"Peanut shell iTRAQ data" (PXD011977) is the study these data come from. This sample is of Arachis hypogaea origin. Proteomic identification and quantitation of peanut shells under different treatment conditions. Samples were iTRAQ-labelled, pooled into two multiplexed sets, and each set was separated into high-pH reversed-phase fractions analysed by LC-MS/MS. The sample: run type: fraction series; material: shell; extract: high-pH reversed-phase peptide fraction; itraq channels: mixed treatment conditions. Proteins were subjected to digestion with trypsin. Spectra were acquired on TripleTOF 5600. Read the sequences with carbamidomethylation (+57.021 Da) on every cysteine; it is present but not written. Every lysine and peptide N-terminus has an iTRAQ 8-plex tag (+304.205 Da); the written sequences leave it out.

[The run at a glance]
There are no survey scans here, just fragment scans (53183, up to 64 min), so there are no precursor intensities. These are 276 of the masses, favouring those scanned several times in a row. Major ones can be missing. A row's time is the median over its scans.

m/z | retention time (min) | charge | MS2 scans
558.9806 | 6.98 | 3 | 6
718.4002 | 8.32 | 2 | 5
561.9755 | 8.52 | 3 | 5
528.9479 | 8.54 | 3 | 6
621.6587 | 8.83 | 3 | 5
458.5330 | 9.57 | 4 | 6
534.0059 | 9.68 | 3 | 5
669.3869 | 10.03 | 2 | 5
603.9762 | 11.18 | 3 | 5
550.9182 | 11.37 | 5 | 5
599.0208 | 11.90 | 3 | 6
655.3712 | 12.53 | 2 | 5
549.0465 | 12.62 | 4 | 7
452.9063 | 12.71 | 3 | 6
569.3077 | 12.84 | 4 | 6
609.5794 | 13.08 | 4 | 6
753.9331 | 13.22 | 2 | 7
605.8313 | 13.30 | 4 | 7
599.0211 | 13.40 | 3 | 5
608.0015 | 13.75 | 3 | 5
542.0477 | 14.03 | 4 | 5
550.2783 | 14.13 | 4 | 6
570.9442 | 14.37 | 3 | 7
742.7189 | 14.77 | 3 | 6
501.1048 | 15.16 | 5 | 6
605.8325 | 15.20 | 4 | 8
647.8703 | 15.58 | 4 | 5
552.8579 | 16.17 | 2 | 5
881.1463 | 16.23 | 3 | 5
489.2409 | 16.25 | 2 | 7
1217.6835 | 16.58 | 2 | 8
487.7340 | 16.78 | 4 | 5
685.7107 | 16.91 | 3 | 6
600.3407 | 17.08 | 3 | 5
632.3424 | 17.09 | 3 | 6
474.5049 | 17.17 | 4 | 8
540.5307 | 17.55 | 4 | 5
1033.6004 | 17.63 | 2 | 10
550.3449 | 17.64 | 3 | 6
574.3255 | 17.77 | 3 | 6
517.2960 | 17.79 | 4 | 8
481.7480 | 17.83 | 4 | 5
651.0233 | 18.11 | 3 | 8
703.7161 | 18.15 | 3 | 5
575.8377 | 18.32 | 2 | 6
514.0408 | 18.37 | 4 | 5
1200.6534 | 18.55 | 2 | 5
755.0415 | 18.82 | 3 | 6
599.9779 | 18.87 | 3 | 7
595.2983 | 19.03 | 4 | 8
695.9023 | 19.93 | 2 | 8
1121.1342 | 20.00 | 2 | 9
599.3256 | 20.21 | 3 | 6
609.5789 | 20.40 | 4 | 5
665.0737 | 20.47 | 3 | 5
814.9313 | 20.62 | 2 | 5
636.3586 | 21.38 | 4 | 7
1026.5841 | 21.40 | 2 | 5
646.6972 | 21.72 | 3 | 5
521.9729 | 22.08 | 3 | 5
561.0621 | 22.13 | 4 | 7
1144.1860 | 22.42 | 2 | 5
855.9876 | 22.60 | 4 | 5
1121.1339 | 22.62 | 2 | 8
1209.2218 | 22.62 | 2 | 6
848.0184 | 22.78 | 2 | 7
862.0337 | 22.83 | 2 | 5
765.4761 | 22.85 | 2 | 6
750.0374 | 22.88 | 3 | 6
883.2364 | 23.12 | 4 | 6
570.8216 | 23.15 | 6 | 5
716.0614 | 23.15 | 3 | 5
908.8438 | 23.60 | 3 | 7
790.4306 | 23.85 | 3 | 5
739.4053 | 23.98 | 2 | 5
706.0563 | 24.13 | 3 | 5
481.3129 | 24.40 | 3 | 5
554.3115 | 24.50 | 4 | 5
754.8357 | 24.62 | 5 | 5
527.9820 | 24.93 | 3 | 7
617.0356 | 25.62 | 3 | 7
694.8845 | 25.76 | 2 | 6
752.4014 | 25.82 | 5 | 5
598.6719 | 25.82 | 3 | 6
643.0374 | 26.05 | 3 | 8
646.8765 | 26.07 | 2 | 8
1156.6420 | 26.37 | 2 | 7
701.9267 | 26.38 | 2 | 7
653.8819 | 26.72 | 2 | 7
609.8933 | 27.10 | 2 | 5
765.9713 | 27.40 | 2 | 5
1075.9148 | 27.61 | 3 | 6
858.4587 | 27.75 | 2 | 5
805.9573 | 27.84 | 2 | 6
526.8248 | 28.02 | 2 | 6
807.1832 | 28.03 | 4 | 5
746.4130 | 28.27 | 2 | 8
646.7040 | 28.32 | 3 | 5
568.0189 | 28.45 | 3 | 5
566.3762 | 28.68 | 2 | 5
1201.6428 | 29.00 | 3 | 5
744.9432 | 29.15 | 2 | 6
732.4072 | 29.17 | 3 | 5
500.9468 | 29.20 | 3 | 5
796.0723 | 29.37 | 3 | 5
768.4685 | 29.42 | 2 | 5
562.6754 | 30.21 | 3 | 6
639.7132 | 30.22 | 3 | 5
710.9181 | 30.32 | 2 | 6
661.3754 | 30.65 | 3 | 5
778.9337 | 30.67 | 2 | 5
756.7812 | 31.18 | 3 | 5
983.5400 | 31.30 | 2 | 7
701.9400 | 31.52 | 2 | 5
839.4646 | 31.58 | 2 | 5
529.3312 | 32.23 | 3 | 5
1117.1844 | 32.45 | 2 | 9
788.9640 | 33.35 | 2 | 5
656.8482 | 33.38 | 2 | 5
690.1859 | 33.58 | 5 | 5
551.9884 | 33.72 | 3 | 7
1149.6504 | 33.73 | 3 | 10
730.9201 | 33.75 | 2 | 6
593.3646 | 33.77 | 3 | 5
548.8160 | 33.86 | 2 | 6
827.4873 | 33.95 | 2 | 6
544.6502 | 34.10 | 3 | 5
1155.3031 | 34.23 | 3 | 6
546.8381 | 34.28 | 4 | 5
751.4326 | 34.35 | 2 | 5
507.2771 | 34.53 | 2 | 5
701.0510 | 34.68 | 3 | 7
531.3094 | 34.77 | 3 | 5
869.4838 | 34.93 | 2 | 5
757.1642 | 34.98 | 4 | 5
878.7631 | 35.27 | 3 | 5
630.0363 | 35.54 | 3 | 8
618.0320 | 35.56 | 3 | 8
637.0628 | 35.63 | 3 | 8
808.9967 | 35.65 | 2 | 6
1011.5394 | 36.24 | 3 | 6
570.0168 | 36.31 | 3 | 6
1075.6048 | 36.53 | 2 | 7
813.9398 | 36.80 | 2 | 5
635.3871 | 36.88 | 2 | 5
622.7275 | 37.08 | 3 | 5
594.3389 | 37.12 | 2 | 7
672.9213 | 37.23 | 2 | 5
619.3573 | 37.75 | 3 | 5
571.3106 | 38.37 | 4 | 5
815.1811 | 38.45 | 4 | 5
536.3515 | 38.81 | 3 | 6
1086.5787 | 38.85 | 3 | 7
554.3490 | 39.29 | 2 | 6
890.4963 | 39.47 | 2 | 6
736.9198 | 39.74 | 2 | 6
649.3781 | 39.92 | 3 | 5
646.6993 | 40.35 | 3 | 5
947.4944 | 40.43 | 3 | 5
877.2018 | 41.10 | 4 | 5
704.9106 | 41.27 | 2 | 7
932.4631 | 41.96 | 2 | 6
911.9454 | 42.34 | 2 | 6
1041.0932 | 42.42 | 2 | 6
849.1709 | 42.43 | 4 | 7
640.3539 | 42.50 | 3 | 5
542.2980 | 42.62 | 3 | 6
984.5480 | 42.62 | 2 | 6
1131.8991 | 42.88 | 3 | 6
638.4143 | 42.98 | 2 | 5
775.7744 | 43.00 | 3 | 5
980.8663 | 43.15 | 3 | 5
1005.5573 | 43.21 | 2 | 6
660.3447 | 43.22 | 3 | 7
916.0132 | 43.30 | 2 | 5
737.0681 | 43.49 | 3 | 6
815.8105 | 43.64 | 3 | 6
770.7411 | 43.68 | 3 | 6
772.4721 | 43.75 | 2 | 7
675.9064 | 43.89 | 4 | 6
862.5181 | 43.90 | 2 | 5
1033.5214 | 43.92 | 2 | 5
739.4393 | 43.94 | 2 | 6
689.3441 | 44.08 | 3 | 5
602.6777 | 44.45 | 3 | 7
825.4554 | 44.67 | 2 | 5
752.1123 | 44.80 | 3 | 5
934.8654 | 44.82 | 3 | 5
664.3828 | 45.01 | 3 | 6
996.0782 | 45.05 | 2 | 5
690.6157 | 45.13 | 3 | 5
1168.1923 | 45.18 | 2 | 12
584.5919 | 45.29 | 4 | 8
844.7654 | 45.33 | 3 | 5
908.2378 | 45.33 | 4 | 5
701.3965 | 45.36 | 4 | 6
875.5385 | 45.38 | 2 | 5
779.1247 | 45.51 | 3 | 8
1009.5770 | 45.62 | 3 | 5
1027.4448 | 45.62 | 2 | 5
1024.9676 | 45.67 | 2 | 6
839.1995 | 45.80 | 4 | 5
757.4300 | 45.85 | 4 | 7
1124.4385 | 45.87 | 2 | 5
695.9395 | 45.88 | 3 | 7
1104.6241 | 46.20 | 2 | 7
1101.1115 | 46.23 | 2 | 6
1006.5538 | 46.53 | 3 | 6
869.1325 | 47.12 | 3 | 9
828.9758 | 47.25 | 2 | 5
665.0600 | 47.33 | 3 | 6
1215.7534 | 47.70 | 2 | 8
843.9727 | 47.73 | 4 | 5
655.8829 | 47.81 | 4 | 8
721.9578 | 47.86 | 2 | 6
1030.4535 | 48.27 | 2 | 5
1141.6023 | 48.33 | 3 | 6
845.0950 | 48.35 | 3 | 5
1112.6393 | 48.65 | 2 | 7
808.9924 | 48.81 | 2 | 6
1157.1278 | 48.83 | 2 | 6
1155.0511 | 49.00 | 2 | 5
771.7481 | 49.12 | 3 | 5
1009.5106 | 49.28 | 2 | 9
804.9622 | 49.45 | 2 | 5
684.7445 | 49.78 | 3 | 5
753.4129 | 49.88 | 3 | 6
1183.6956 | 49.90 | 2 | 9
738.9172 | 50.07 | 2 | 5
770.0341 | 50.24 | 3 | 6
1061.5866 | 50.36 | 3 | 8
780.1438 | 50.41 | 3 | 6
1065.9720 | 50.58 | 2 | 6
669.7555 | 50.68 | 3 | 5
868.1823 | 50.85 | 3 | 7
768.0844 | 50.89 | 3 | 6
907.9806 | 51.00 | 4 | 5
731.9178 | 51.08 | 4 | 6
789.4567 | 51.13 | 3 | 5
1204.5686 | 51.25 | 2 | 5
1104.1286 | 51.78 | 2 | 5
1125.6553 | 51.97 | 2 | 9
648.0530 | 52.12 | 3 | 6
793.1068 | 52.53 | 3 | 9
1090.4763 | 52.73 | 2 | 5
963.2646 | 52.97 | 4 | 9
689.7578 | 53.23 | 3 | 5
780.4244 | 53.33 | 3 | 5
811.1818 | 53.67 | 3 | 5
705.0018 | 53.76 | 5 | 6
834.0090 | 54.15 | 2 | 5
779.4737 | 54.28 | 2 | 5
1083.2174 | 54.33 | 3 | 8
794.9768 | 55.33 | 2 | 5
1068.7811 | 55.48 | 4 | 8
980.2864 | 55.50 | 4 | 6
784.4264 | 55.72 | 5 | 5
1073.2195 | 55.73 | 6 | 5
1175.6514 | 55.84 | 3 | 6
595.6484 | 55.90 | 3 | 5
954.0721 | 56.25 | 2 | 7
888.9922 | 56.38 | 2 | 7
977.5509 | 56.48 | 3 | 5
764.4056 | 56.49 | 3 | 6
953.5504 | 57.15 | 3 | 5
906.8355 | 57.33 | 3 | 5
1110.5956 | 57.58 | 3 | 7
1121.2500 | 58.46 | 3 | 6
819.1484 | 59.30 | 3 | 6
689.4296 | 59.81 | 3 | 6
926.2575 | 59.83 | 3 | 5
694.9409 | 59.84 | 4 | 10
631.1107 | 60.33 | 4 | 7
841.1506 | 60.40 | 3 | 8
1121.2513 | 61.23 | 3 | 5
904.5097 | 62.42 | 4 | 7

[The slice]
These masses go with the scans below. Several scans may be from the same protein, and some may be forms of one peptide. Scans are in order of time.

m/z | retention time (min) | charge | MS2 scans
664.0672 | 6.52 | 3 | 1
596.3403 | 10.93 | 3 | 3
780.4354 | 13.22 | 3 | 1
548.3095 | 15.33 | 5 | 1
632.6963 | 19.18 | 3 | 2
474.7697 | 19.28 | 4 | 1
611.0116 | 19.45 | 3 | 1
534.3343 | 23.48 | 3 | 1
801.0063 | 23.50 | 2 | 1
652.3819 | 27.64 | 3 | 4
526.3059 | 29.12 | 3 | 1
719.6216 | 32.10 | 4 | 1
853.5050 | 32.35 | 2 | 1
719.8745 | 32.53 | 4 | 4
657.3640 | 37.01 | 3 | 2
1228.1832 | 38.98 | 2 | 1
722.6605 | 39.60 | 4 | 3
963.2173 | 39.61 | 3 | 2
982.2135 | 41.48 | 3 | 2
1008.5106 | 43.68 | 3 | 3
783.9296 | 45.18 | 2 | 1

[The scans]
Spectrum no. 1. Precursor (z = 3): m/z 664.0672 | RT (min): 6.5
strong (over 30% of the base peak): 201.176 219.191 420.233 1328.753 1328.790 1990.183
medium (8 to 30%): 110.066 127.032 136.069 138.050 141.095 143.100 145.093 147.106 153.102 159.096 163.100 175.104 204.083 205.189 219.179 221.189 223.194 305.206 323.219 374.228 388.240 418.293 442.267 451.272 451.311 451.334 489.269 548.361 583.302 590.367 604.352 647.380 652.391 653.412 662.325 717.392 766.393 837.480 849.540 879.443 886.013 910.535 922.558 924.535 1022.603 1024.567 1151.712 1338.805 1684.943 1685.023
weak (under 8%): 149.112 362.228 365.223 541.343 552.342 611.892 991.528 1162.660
Ranking: no peptide assigned

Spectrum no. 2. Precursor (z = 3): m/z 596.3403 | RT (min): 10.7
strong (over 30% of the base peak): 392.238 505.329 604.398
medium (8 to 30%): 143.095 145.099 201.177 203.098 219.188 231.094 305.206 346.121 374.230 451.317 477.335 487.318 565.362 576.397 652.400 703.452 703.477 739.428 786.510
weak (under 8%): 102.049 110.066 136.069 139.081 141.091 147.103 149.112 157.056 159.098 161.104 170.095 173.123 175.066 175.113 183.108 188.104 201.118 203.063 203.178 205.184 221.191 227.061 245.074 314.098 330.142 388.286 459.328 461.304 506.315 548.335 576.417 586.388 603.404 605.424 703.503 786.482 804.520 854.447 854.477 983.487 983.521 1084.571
Ranking:
1) SLVVTEDSSNK (99%)
From: Homoserine dehydrogenase (Ahy_B05g076004, A0A444Z2C7)
Ions assigned:
451.317,y1+
565.362,y2+
652.400,y3+
739.428,y4+
854.447,y5+
983.487,y6+
392.238,b1+
505.329,b2+
604.398,b3+
703.477,b4+
804.520,b5+
548.335,y2-NH3+
487.318,b2-H2O+
586.388,b3-H2O+
786.510,b5-H2O+
477.335,a2+
576.397,a3+

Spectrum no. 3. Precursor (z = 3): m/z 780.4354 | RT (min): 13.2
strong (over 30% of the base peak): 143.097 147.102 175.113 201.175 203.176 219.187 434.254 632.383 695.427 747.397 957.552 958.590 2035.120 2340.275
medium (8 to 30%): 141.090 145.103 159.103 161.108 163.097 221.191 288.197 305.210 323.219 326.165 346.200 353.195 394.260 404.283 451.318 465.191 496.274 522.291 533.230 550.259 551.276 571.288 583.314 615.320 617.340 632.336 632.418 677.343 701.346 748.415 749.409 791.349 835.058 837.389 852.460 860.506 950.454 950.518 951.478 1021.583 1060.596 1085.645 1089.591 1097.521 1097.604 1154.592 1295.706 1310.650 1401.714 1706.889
Ranking:
1) EGGEASDKPIDSAVLSR (90%)
From: non-specific serine/threonine protein kinase (Ahy_A04g021220, A0A445DJR0)
Ions assigned:
632.383,y6+
747.397,y7+
860.506,y8+
957.552,y9+
695.427,y10++
434.254,b1+
677.343,b4+
950.454,b7+

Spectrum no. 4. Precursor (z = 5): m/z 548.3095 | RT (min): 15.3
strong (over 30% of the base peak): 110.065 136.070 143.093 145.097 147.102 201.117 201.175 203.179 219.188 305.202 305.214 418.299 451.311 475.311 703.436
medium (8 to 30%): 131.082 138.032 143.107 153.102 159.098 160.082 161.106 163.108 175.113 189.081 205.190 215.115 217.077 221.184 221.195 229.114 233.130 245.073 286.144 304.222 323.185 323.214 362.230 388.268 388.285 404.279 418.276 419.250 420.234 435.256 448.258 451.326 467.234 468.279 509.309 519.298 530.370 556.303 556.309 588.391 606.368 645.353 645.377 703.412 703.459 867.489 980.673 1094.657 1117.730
Ranking:
1) LGLDLSEDEESQHKPK (90%)
From: Methylcrotonoyl-CoA carboxylase subunit alpha (Ahy_A02g008765, A0A445EFE9)
Ions assigned:
451.311,y1+
980.673,y3+
1117.730,y4+
418.299,b1+
475.311,b2+
588.391,b3+
703.436,b4+
305.214,cleaved tag

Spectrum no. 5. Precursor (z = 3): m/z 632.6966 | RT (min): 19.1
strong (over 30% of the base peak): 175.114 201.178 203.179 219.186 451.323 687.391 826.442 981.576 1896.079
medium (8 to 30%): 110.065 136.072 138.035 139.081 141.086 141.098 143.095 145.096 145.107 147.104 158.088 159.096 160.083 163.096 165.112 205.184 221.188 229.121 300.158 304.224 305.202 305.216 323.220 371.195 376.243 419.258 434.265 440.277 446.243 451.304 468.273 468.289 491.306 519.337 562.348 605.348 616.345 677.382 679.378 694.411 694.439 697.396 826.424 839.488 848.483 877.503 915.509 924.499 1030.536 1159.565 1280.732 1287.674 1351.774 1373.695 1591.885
Ranking:
1) KEDIDAAVEAAR (99%)
From: Aldehyde dehydrogenase 1 (Ahy_B05g074906, A0A444Z013)
Ions assigned:
446.243,y4+
616.345,y6+
687.391,y7+
915.509,y9+
1030.536,y10+
1159.565,y11+
981.576,b3+
491.306,b3++
605.348,b5++
1280.732,b6+
1351.774,b7+
300.158,y6-NH3++
1896.079,p+
305.216,cleaved tag

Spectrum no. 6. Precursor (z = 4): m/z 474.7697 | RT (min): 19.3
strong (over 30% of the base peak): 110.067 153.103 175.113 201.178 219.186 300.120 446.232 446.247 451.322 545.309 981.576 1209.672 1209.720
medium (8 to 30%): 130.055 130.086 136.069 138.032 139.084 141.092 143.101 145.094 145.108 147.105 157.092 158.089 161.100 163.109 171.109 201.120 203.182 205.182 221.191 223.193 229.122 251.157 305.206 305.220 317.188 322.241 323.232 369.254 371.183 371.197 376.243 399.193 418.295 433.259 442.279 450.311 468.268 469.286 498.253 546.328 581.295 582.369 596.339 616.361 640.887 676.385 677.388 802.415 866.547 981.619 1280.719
The same neutral mass as scan 5, in a different charge state and at about the same time. The peaks in common include scan 5's b3+, b6+ and y4+.
Ranking:
1) KEDIDAAVEAAR (99%)
From: Aldehyde dehydrogenase 1 (Ahy_B05g074906, A0A444Z013)
Ions assigned:
317.188,y3+
446.232,y4+
545.309,y5+
802.415,y8+
369.254,b1++
866.547,b2+
981.576,b3+
1209.672,b5+
1280.719,b6+
676.385,b7++
158.089,y1-NH3+
596.339,b5-H2O++

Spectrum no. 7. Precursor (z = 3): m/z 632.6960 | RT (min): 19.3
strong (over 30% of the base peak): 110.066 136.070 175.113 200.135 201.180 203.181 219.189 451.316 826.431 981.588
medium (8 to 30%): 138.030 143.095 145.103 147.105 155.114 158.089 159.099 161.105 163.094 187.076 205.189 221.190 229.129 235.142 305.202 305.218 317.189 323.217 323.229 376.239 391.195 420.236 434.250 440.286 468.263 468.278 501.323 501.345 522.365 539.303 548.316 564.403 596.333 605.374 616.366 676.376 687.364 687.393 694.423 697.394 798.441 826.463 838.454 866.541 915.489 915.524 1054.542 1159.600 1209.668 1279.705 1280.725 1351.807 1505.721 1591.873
Same precursor as scan 5 and at about the same time. Shared peaks include that scan's b3+, b6+ and y9+.
Ranking:
1) KEDIDAAVEAAR (90%)
From: Aldehyde dehydrogenase 1 (Ahy_B05g074906, A0A444Z013)
Ions assigned:
317.189,y3+
159.099,y3++
687.364,y7+
915.489,y9+
866.541,b2+
981.588,b3+
1209.668,b5+
1280.725,b6+
676.376,b7++
158.089,y1-NH3+
229.129,y2-NH3+
596.333,b5-H2O++

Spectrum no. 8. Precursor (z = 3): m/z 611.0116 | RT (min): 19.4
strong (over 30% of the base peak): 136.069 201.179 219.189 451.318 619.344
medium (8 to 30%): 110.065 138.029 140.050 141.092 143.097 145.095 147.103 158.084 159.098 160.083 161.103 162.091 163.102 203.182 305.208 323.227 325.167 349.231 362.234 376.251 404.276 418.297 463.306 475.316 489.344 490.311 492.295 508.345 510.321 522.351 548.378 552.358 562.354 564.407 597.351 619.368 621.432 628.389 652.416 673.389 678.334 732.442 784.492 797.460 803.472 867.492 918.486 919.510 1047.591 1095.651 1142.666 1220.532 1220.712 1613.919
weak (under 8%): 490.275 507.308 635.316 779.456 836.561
Ranking:
1) GQELADEYGIK (95%)
From: Ras-related protein (Ahy_B03g068418, A0A445A9M7)
Ions assigned:
451.318,y1+
564.407,y2+
621.432,y3+
784.492,y4+
362.234,b1+
619.344,b3+
803.472,b5+
918.486,b6+

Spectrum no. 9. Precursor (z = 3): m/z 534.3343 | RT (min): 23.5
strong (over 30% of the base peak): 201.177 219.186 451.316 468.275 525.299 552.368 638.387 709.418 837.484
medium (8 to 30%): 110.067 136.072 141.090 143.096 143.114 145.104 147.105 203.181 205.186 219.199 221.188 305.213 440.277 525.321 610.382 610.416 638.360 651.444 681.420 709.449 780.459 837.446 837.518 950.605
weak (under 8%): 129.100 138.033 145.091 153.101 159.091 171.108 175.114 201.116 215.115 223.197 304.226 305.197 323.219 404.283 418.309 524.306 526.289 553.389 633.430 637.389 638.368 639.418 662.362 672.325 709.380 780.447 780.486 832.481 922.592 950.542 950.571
Ranking:
1) YGLAAGIVTK (99%)
From: Aldehyde dehydrogenase 1 (Ahy_B05g074906, A0A444Z013)
Ions assigned:
451.316,y1+
552.368,y2+
651.444,y3+
468.275,b1+
525.299,b2+
638.387,b3+
709.418,b4+
780.459,b5+
837.484,b6+
950.571,b7+
633.430,y3-H2O+
440.277,a1+
610.382,a3+
305.213,cleaved tag

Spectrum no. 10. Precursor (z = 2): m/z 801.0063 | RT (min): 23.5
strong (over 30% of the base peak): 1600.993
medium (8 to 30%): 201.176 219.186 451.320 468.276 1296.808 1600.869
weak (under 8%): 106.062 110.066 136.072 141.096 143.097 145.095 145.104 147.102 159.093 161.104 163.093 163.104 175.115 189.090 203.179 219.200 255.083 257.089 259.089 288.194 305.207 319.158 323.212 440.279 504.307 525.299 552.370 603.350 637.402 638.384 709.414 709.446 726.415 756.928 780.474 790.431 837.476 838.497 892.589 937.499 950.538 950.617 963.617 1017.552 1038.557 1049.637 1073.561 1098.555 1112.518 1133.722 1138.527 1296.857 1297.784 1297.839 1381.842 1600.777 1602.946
Same neutral mass as scan 9, in a different charge state and at about the same time. Recurring here: that scan's b1+, b2+, b3+, b4+, b6+, y1+ and y2+.
Ranking:
1) YGLAAGIVTK (99%)
From: Aldehyde dehydrogenase 1 (Ahy_B05g074906, A0A444Z013)
Ions assigned:
451.320,y1+
552.370,y2+
892.589,y6+
963.617,y7+
1133.722,y9+
468.276,b1+
525.299,b2+
638.384,b3+
709.414,b4+
837.476,b6+
1049.637,b8+
440.279,a1+
1600.993,p+

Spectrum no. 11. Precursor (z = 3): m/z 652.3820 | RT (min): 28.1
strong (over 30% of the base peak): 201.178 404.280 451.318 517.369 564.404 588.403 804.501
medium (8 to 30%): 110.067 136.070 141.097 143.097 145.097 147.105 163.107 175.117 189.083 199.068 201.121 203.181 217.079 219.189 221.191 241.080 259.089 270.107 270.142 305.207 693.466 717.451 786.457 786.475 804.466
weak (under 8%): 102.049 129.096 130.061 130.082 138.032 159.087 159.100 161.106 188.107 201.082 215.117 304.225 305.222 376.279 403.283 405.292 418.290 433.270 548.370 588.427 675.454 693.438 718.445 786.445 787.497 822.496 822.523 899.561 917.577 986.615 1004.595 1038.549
Ranking:
1) VIAESLSEEEIK (99%)
From: non-specific serine/threonine protein kinase (Ahy_A04g021220, A0A445DJR0)
Ions assigned:
451.318,y1+
564.404,y2+
693.438,y3+
822.496,y4+
1038.549,y6+
404.280,b1+
517.369,b2+
588.403,b3+
717.451,b4+
804.466,b5+
917.577,b6+
1004.595,b7+
786.475,b5-H2O+
899.561,b6-H2O+
376.279,a1+

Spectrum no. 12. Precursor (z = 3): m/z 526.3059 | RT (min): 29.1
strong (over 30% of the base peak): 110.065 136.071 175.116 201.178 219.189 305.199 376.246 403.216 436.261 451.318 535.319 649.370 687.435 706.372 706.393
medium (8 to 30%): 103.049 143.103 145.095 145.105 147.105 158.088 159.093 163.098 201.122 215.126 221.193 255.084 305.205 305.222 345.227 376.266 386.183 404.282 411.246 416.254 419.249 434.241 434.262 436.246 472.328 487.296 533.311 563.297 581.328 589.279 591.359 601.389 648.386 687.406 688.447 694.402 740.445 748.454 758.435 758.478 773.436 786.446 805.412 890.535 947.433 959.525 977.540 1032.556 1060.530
Ranking:
1) ASGADIASIAAGLR (99%)
From: Initiator tRNA phosphoribosyl transferase family protein (Ahy_A03g014497, A0A445DXV2)
Ions assigned:
175.116,y1+
345.227,y3+
416.254,y4+
487.296,y5+
687.406,y7+
758.435,y8+
436.261,y9++
376.246,b1+
706.372,b5+
977.540,b8+
740.445,y8-H2O+
959.525,b8-H2O+

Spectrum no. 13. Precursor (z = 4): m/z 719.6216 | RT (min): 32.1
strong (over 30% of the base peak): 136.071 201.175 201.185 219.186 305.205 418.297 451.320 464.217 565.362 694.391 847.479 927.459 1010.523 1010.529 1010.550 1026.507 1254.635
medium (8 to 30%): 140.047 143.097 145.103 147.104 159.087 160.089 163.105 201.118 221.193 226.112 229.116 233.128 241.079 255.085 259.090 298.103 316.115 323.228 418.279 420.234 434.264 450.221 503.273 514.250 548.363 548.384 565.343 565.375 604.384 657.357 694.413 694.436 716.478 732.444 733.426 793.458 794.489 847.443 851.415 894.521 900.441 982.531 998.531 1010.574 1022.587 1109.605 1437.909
Ranking:
1) IWENYVEGEEVSNGATVENK (99%)
From: Ribonuclease (Ahy_B03g063846, A0A444ZY78)
Ions assigned:
451.320,y1+
565.362,y2+
694.413,y3+
793.458,y4+
894.521,y5+
1022.587,y7+
418.297,b1+
604.384,b2+
733.426,b3+
1010.523,b5+
1109.605,b6+
503.273,y7-NH3++
982.531,a5+
298.103,internal EGE-H2O
316.115,internal EGE

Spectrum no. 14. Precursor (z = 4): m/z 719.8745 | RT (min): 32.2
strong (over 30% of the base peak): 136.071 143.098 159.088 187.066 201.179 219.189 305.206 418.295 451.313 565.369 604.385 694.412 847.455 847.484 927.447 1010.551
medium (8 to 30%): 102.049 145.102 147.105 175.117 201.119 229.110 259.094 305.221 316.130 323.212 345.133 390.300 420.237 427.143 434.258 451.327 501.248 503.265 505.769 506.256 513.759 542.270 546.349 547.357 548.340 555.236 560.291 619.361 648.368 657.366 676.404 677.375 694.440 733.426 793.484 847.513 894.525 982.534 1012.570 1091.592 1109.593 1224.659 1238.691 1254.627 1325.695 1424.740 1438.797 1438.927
Compared with scan 13, this peptide measures about 1.01 Da heavier. Shared peaks include that scan's b1+, b2+, b3+, b6+, y1+, y2+, y3+ and y5+.
Ranking:
1) IWENYVEGEEVSN[+0.9840]GATVENK (80%)
2) IWENYVEGEEVSNGATVENK as its M+1 isotope (10%)
The 1 Da shift has two readings: isotope or deamidation.
From: Ribonuclease (Ahy_B03g063846, A0A444ZY78)
Ions assigned under the best match:
451.313,y1+
565.369,y2+
694.412,y3+
793.484,y4+
894.525,y5+
1224.659,y9+
418.295,b1+
604.385,b2+
733.426,b3+
847.455,b4+
1010.551,b5+
1109.593,b6+
1424.740,b9+
547.357,y2-H2O+
548.340,y2-NH3+
676.404,y3-H2O+
677.375,y3-NH3+
560.291,y8-H2O++
1091.592,b6-H2O+
390.300,a1+
982.534,a5+

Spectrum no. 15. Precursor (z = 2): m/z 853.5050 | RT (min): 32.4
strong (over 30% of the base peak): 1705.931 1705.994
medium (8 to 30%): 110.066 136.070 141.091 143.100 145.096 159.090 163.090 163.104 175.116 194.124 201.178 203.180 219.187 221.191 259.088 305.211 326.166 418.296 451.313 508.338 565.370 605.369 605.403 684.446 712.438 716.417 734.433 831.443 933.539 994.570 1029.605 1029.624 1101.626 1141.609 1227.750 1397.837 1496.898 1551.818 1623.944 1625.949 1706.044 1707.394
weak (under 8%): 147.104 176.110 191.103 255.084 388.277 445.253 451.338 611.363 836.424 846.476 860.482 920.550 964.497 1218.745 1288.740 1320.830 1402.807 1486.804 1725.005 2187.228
Ranking:
1) LFFPYEPGK (99%)
From: MSP domain-containing protein (Ahy_A03g011714, A0A445DRH8)
Ions assigned:
451.313,y1+
508.338,y2+
605.403,y3+
734.433,y4+
994.570,y6+
1141.609,y7+
418.296,b1+
565.370,b2+
712.438,b3+
716.417,y4-H2O+
684.446,a3+
305.211,cleaved tag

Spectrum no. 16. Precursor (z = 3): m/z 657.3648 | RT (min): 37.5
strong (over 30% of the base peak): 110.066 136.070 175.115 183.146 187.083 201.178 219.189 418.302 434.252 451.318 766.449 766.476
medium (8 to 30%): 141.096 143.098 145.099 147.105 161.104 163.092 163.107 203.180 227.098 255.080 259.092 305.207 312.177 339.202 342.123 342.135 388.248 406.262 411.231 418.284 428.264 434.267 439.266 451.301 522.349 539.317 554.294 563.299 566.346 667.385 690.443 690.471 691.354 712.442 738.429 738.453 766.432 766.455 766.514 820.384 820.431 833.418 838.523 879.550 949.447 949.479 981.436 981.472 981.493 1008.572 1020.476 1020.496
Ranking:
1) EEQEEALVALIEHR (99%)
From: Uncharacterized protein (Ahy_B08g089064, A0A444XWQ4)
Ions assigned:
175.115,y1+
312.177,y2+
554.294,y4+
667.385,y5+
738.429,y6+
434.252,b1+
563.299,b2+
691.354,b3+
820.384,b4+
949.447,b5+
1020.476,b6+
406.262,a1+

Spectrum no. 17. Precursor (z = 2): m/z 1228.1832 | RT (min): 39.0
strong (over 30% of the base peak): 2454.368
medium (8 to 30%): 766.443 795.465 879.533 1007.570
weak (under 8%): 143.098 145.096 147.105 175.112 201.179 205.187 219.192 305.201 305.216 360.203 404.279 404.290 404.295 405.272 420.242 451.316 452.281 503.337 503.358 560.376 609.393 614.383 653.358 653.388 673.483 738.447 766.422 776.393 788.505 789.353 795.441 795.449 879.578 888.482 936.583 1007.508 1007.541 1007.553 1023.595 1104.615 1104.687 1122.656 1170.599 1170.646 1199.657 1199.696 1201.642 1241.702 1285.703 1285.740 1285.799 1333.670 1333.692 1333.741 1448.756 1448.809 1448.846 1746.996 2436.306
Ranking:
1) FSNLIGSVYYPDGESAK (99%)
From: Ribonuclease (Ahy_B03g063846, A0A444ZY78)
Ions assigned:
451.316,y1+
609.393,y3+
795.449,y5+
1007.541,y7+
1170.599,y8+
1333.670,y9+
452.281,b1+
653.358,b3+
766.443,b4+
879.533,b5+
1023.595,b7+
1122.656,b8+
1285.703,b9+
1448.756,b10+
1104.615,b8-H2O+
738.447,a4+
305.216,cleaved tag

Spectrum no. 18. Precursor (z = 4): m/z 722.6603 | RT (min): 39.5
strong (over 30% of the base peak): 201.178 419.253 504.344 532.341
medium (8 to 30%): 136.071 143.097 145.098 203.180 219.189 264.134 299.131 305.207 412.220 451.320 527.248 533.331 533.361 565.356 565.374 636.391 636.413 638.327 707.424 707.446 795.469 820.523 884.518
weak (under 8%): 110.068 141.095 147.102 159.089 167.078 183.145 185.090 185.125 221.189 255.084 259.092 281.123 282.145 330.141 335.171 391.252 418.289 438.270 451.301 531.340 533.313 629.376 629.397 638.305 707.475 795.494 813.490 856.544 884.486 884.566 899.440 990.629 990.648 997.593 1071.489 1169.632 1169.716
Ranking:
1) NLPPSAIGDPSNLDAMGLLAANK (99%)
From: Ribonuclease (Ahy_B03g063846, A0A444ZY78)
Ions assigned:
451.320,y1+
565.356,y2+
636.391,y3+
707.424,y4+
820.523,y5+
990.629,y7+
419.253,b1+
532.341,b2+
629.397,b3+
813.490,b5+
884.518,b6+
997.593,b7+
1169.632,b9+
795.469,b5-H2O+
504.344,a2+
264.134,internal PPS-H2O
282.145,internal PPS
412.220,internal PSNL
527.248,internal PSNLD

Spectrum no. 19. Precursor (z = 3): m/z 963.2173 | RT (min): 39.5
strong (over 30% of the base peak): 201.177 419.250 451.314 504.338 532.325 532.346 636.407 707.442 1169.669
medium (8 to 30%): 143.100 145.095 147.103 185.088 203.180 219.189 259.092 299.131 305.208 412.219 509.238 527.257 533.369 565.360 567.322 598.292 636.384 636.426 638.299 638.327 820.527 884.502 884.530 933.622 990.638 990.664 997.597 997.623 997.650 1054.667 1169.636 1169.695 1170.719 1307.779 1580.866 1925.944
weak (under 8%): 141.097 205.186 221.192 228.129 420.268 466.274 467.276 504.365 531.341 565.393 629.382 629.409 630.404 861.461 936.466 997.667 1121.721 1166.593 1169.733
Same neutral mass as scan 18, at another charge and at about the same time. The peaks in common include scan 18's b3+, b6+, b7+, b9+, y1+, y2+, y5+ and y7+.
Ranking:
1) NLPPSAIGDPSNLDAMGLLAANK (99%)
From: Ribonuclease (Ahy_B03g063846, A0A444ZY78)
Ions assigned:
451.314,y1+
565.360,y2+
636.407,y3+
707.442,y4+
820.527,y5+
933.622,y6+
990.638,y7+
419.250,b1+
532.346,b2+
629.382,b3+
884.502,b6+
997.597,b7+
1169.636,b9+
1580.866,b13+
504.338,a2+
412.219,internal PSNL

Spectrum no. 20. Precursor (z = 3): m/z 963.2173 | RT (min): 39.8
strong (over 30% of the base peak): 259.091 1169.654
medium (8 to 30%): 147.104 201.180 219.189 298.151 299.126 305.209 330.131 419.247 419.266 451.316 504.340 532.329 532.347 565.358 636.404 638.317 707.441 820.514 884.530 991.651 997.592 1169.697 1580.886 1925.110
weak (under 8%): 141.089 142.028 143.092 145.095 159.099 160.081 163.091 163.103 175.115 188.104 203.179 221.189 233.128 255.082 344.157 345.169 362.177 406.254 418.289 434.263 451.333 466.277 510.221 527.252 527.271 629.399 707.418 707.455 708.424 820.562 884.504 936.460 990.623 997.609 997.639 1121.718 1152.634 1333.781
The same precursor as scan 19 and at about the same time. Recurring here: scan 19's b9+, b13+, y1+, y2+, y3+, y4+, y5+ and y7+.
Ranking:
1) NLPPSAIGDPSNLDAMGLLAANK (99%)
From: Ribonuclease (Ahy_B03g063846, A0A444ZY78)
Ions assigned:
451.316,y1+
565.358,y2+
636.404,y3+
707.441,y4+
820.514,y5+
990.623,y7+
419.247,b1+
532.347,b2+
629.399,b3+
884.504,b6+
997.592,b7+
1169.654,b9+
1580.886,b13+
708.424,b4-H2O+
1152.634,b9-NH3+
504.340,a2+
305.209,cleaved tag

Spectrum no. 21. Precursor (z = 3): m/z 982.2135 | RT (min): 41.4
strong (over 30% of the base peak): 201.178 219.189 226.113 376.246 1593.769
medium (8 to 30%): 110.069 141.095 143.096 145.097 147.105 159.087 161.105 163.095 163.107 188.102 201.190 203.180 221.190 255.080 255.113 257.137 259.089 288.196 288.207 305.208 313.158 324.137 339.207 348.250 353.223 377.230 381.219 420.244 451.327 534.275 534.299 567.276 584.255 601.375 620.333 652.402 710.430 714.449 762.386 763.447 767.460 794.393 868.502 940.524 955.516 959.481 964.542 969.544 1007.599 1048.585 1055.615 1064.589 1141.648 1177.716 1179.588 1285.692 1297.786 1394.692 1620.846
Ranking:
1) APQLPEDIEWHFIGNLQSNK (90%)
From: Pyridoxal phosphate homeostasis protein (Ahy_A04g021182, A0A445DJX5)
Ions assigned:
652.402,y3+
1064.589,y7+
376.246,b1+
714.449,b4+
940.524,b6+
1620.846,b11+
348.250,a1+
110.069,immonium H

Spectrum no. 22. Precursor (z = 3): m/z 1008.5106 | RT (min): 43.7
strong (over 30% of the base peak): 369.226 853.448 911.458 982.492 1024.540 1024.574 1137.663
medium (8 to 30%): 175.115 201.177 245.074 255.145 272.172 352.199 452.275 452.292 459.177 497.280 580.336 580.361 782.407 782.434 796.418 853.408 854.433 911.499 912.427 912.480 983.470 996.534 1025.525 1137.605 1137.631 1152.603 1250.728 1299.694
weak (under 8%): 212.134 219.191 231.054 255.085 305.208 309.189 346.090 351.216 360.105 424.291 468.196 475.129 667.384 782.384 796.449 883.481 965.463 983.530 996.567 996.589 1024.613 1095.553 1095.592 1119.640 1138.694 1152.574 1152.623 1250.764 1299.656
Ranking:
1) FQSDELLLDDDEFGLEGGNQQPPR (99%)
From: ER membrane protein complex subunit 10 (Ahy_B04g073637, A0A444ZQW5)
Ions assigned:
272.172,y2+
369.226,y3+
497.280,y4+
796.418,y7+
1095.553,y10+
1152.574,y11+
1299.656,y12+
452.275,b1+
580.336,b2+
667.384,b3+
782.407,b4+
911.458,b5+
1024.540,b6+
1137.605,b7+
255.145,y2-NH3+
351.216,y3-H2O+
352.199,y3-NH3+
965.463,y9-NH3+
424.291,a1+
996.534,a6+
346.090,internal DDD
360.105,internal DDE
459.177,internal LDDD
475.129,internal DDDE

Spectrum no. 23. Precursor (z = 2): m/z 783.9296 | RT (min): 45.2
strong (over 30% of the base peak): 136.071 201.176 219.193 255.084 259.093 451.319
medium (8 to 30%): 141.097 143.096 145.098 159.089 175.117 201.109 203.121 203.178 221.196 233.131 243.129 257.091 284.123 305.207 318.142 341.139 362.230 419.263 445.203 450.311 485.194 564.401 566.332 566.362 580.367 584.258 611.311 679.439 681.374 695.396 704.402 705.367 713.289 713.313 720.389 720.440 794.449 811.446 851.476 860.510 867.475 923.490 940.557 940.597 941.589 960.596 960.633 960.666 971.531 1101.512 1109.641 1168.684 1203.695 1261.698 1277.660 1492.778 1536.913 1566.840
Ranking: not identified

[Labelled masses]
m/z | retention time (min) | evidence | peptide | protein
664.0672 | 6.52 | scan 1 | unlabelled | -
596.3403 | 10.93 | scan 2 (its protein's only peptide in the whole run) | SLVVTEDSSNK | Homoserine dehydrogenase (A0A444Z2C7) (rests on one peptide)
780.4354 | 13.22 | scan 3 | EGGEASDKPIDSAVLSR | non-specific serine/threonine protein kinase (A0A445DJR0)
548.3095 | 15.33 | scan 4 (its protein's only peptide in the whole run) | LGLDLSEDEESQHKPK | Methylcrotonoyl-CoA carboxylase subunit alpha (A0A445EFE9) (rests on one peptide)
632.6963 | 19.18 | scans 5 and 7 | KEDIDAAVEAAR | Aldehyde dehydrogenase 1 (A0A444Z013)
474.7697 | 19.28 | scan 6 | KEDIDAAVEAAR | Aldehyde dehydrogenase 1 (A0A444Z013)
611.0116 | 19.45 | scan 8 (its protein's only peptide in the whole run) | GQELADEYGIK | Ras-related protein (A0A445A9M7) (rests on one peptide)
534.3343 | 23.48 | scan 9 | YGLAAGIVTK | Aldehyde dehydrogenase 1 (A0A444Z013)
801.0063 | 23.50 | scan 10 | YGLAAGIVTK | Aldehyde dehydrogenase 1 (A0A444Z013)
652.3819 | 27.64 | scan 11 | VIAESLSEEEIK | non-specific serine/threonine protein kinase (A0A445DJR0)
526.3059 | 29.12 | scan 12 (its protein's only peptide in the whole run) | ASGADIASIAAGLR | Initiator tRNA phosphoribosyl transferase family protein (A0A445DXV2) (rests on one peptide)
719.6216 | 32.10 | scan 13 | IWENYVEGEEVSNGATVENK | Ribonuclease (A0A444ZY78)
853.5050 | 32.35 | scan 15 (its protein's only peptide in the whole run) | LFFPYEPGK | MSP domain-containing protein (A0A445DRH8) (rests on one peptide)
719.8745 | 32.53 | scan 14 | IWENYVEGEEVSN[+0.9840]GATVENK (uncertain) | Ribonuclease (A0A444ZY78)
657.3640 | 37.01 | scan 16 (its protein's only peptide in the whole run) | EEQEEALVALIEHR | Uncharacterized protein (A0A444XWQ4) (rests on one peptide)
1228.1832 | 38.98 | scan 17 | FSNLIGSVYYPDGESAK | Ribonuclease (A0A444ZY78)
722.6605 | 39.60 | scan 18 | NLPPSAIGDPSNLDAMGLLAANK | Ribonuclease (A0A444ZY78)
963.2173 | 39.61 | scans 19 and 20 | NLPPSAIGDPSNLDAMGLLAANK | Ribonuclease (A0A444ZY78)
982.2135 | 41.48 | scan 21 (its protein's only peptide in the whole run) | APQLPEDIEWHFIGNLQSNK | Pyridoxal phosphate homeostasis protein (A0A445DJX5) (rests on one peptide)
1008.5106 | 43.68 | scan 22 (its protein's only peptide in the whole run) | FQSDELLLDDDEFGLEGGNQQPPR | ER membrane protein complex subunit 10 (A0A444ZQW5) (rests on one peptide)
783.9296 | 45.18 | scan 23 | unlabelled | -

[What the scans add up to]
- Scans 3 and 11: 2 peptides of non-specific serine/threonine protein kinase (Ahy_A04g021220, A0A445DJR0). These scans cover residues 347-363 and 380-391 of its 535 residues.
- Scans 5, 6, 7, 9 and 10: 2 peptides of Aldehyde dehydrogenase 1 (Ahy_B05g074906, A0A444Z013). These scans cover residues 55-66 and 423-432 of its 499 residues.
- Scans 13, 14, 17, 18, 19 and 20: 3 peptides of Ribonuclease (Ahy_B03g063846, A0A444ZY78). These scans cover residues 159-181, 300-316 and 705-724 of its 983 residues.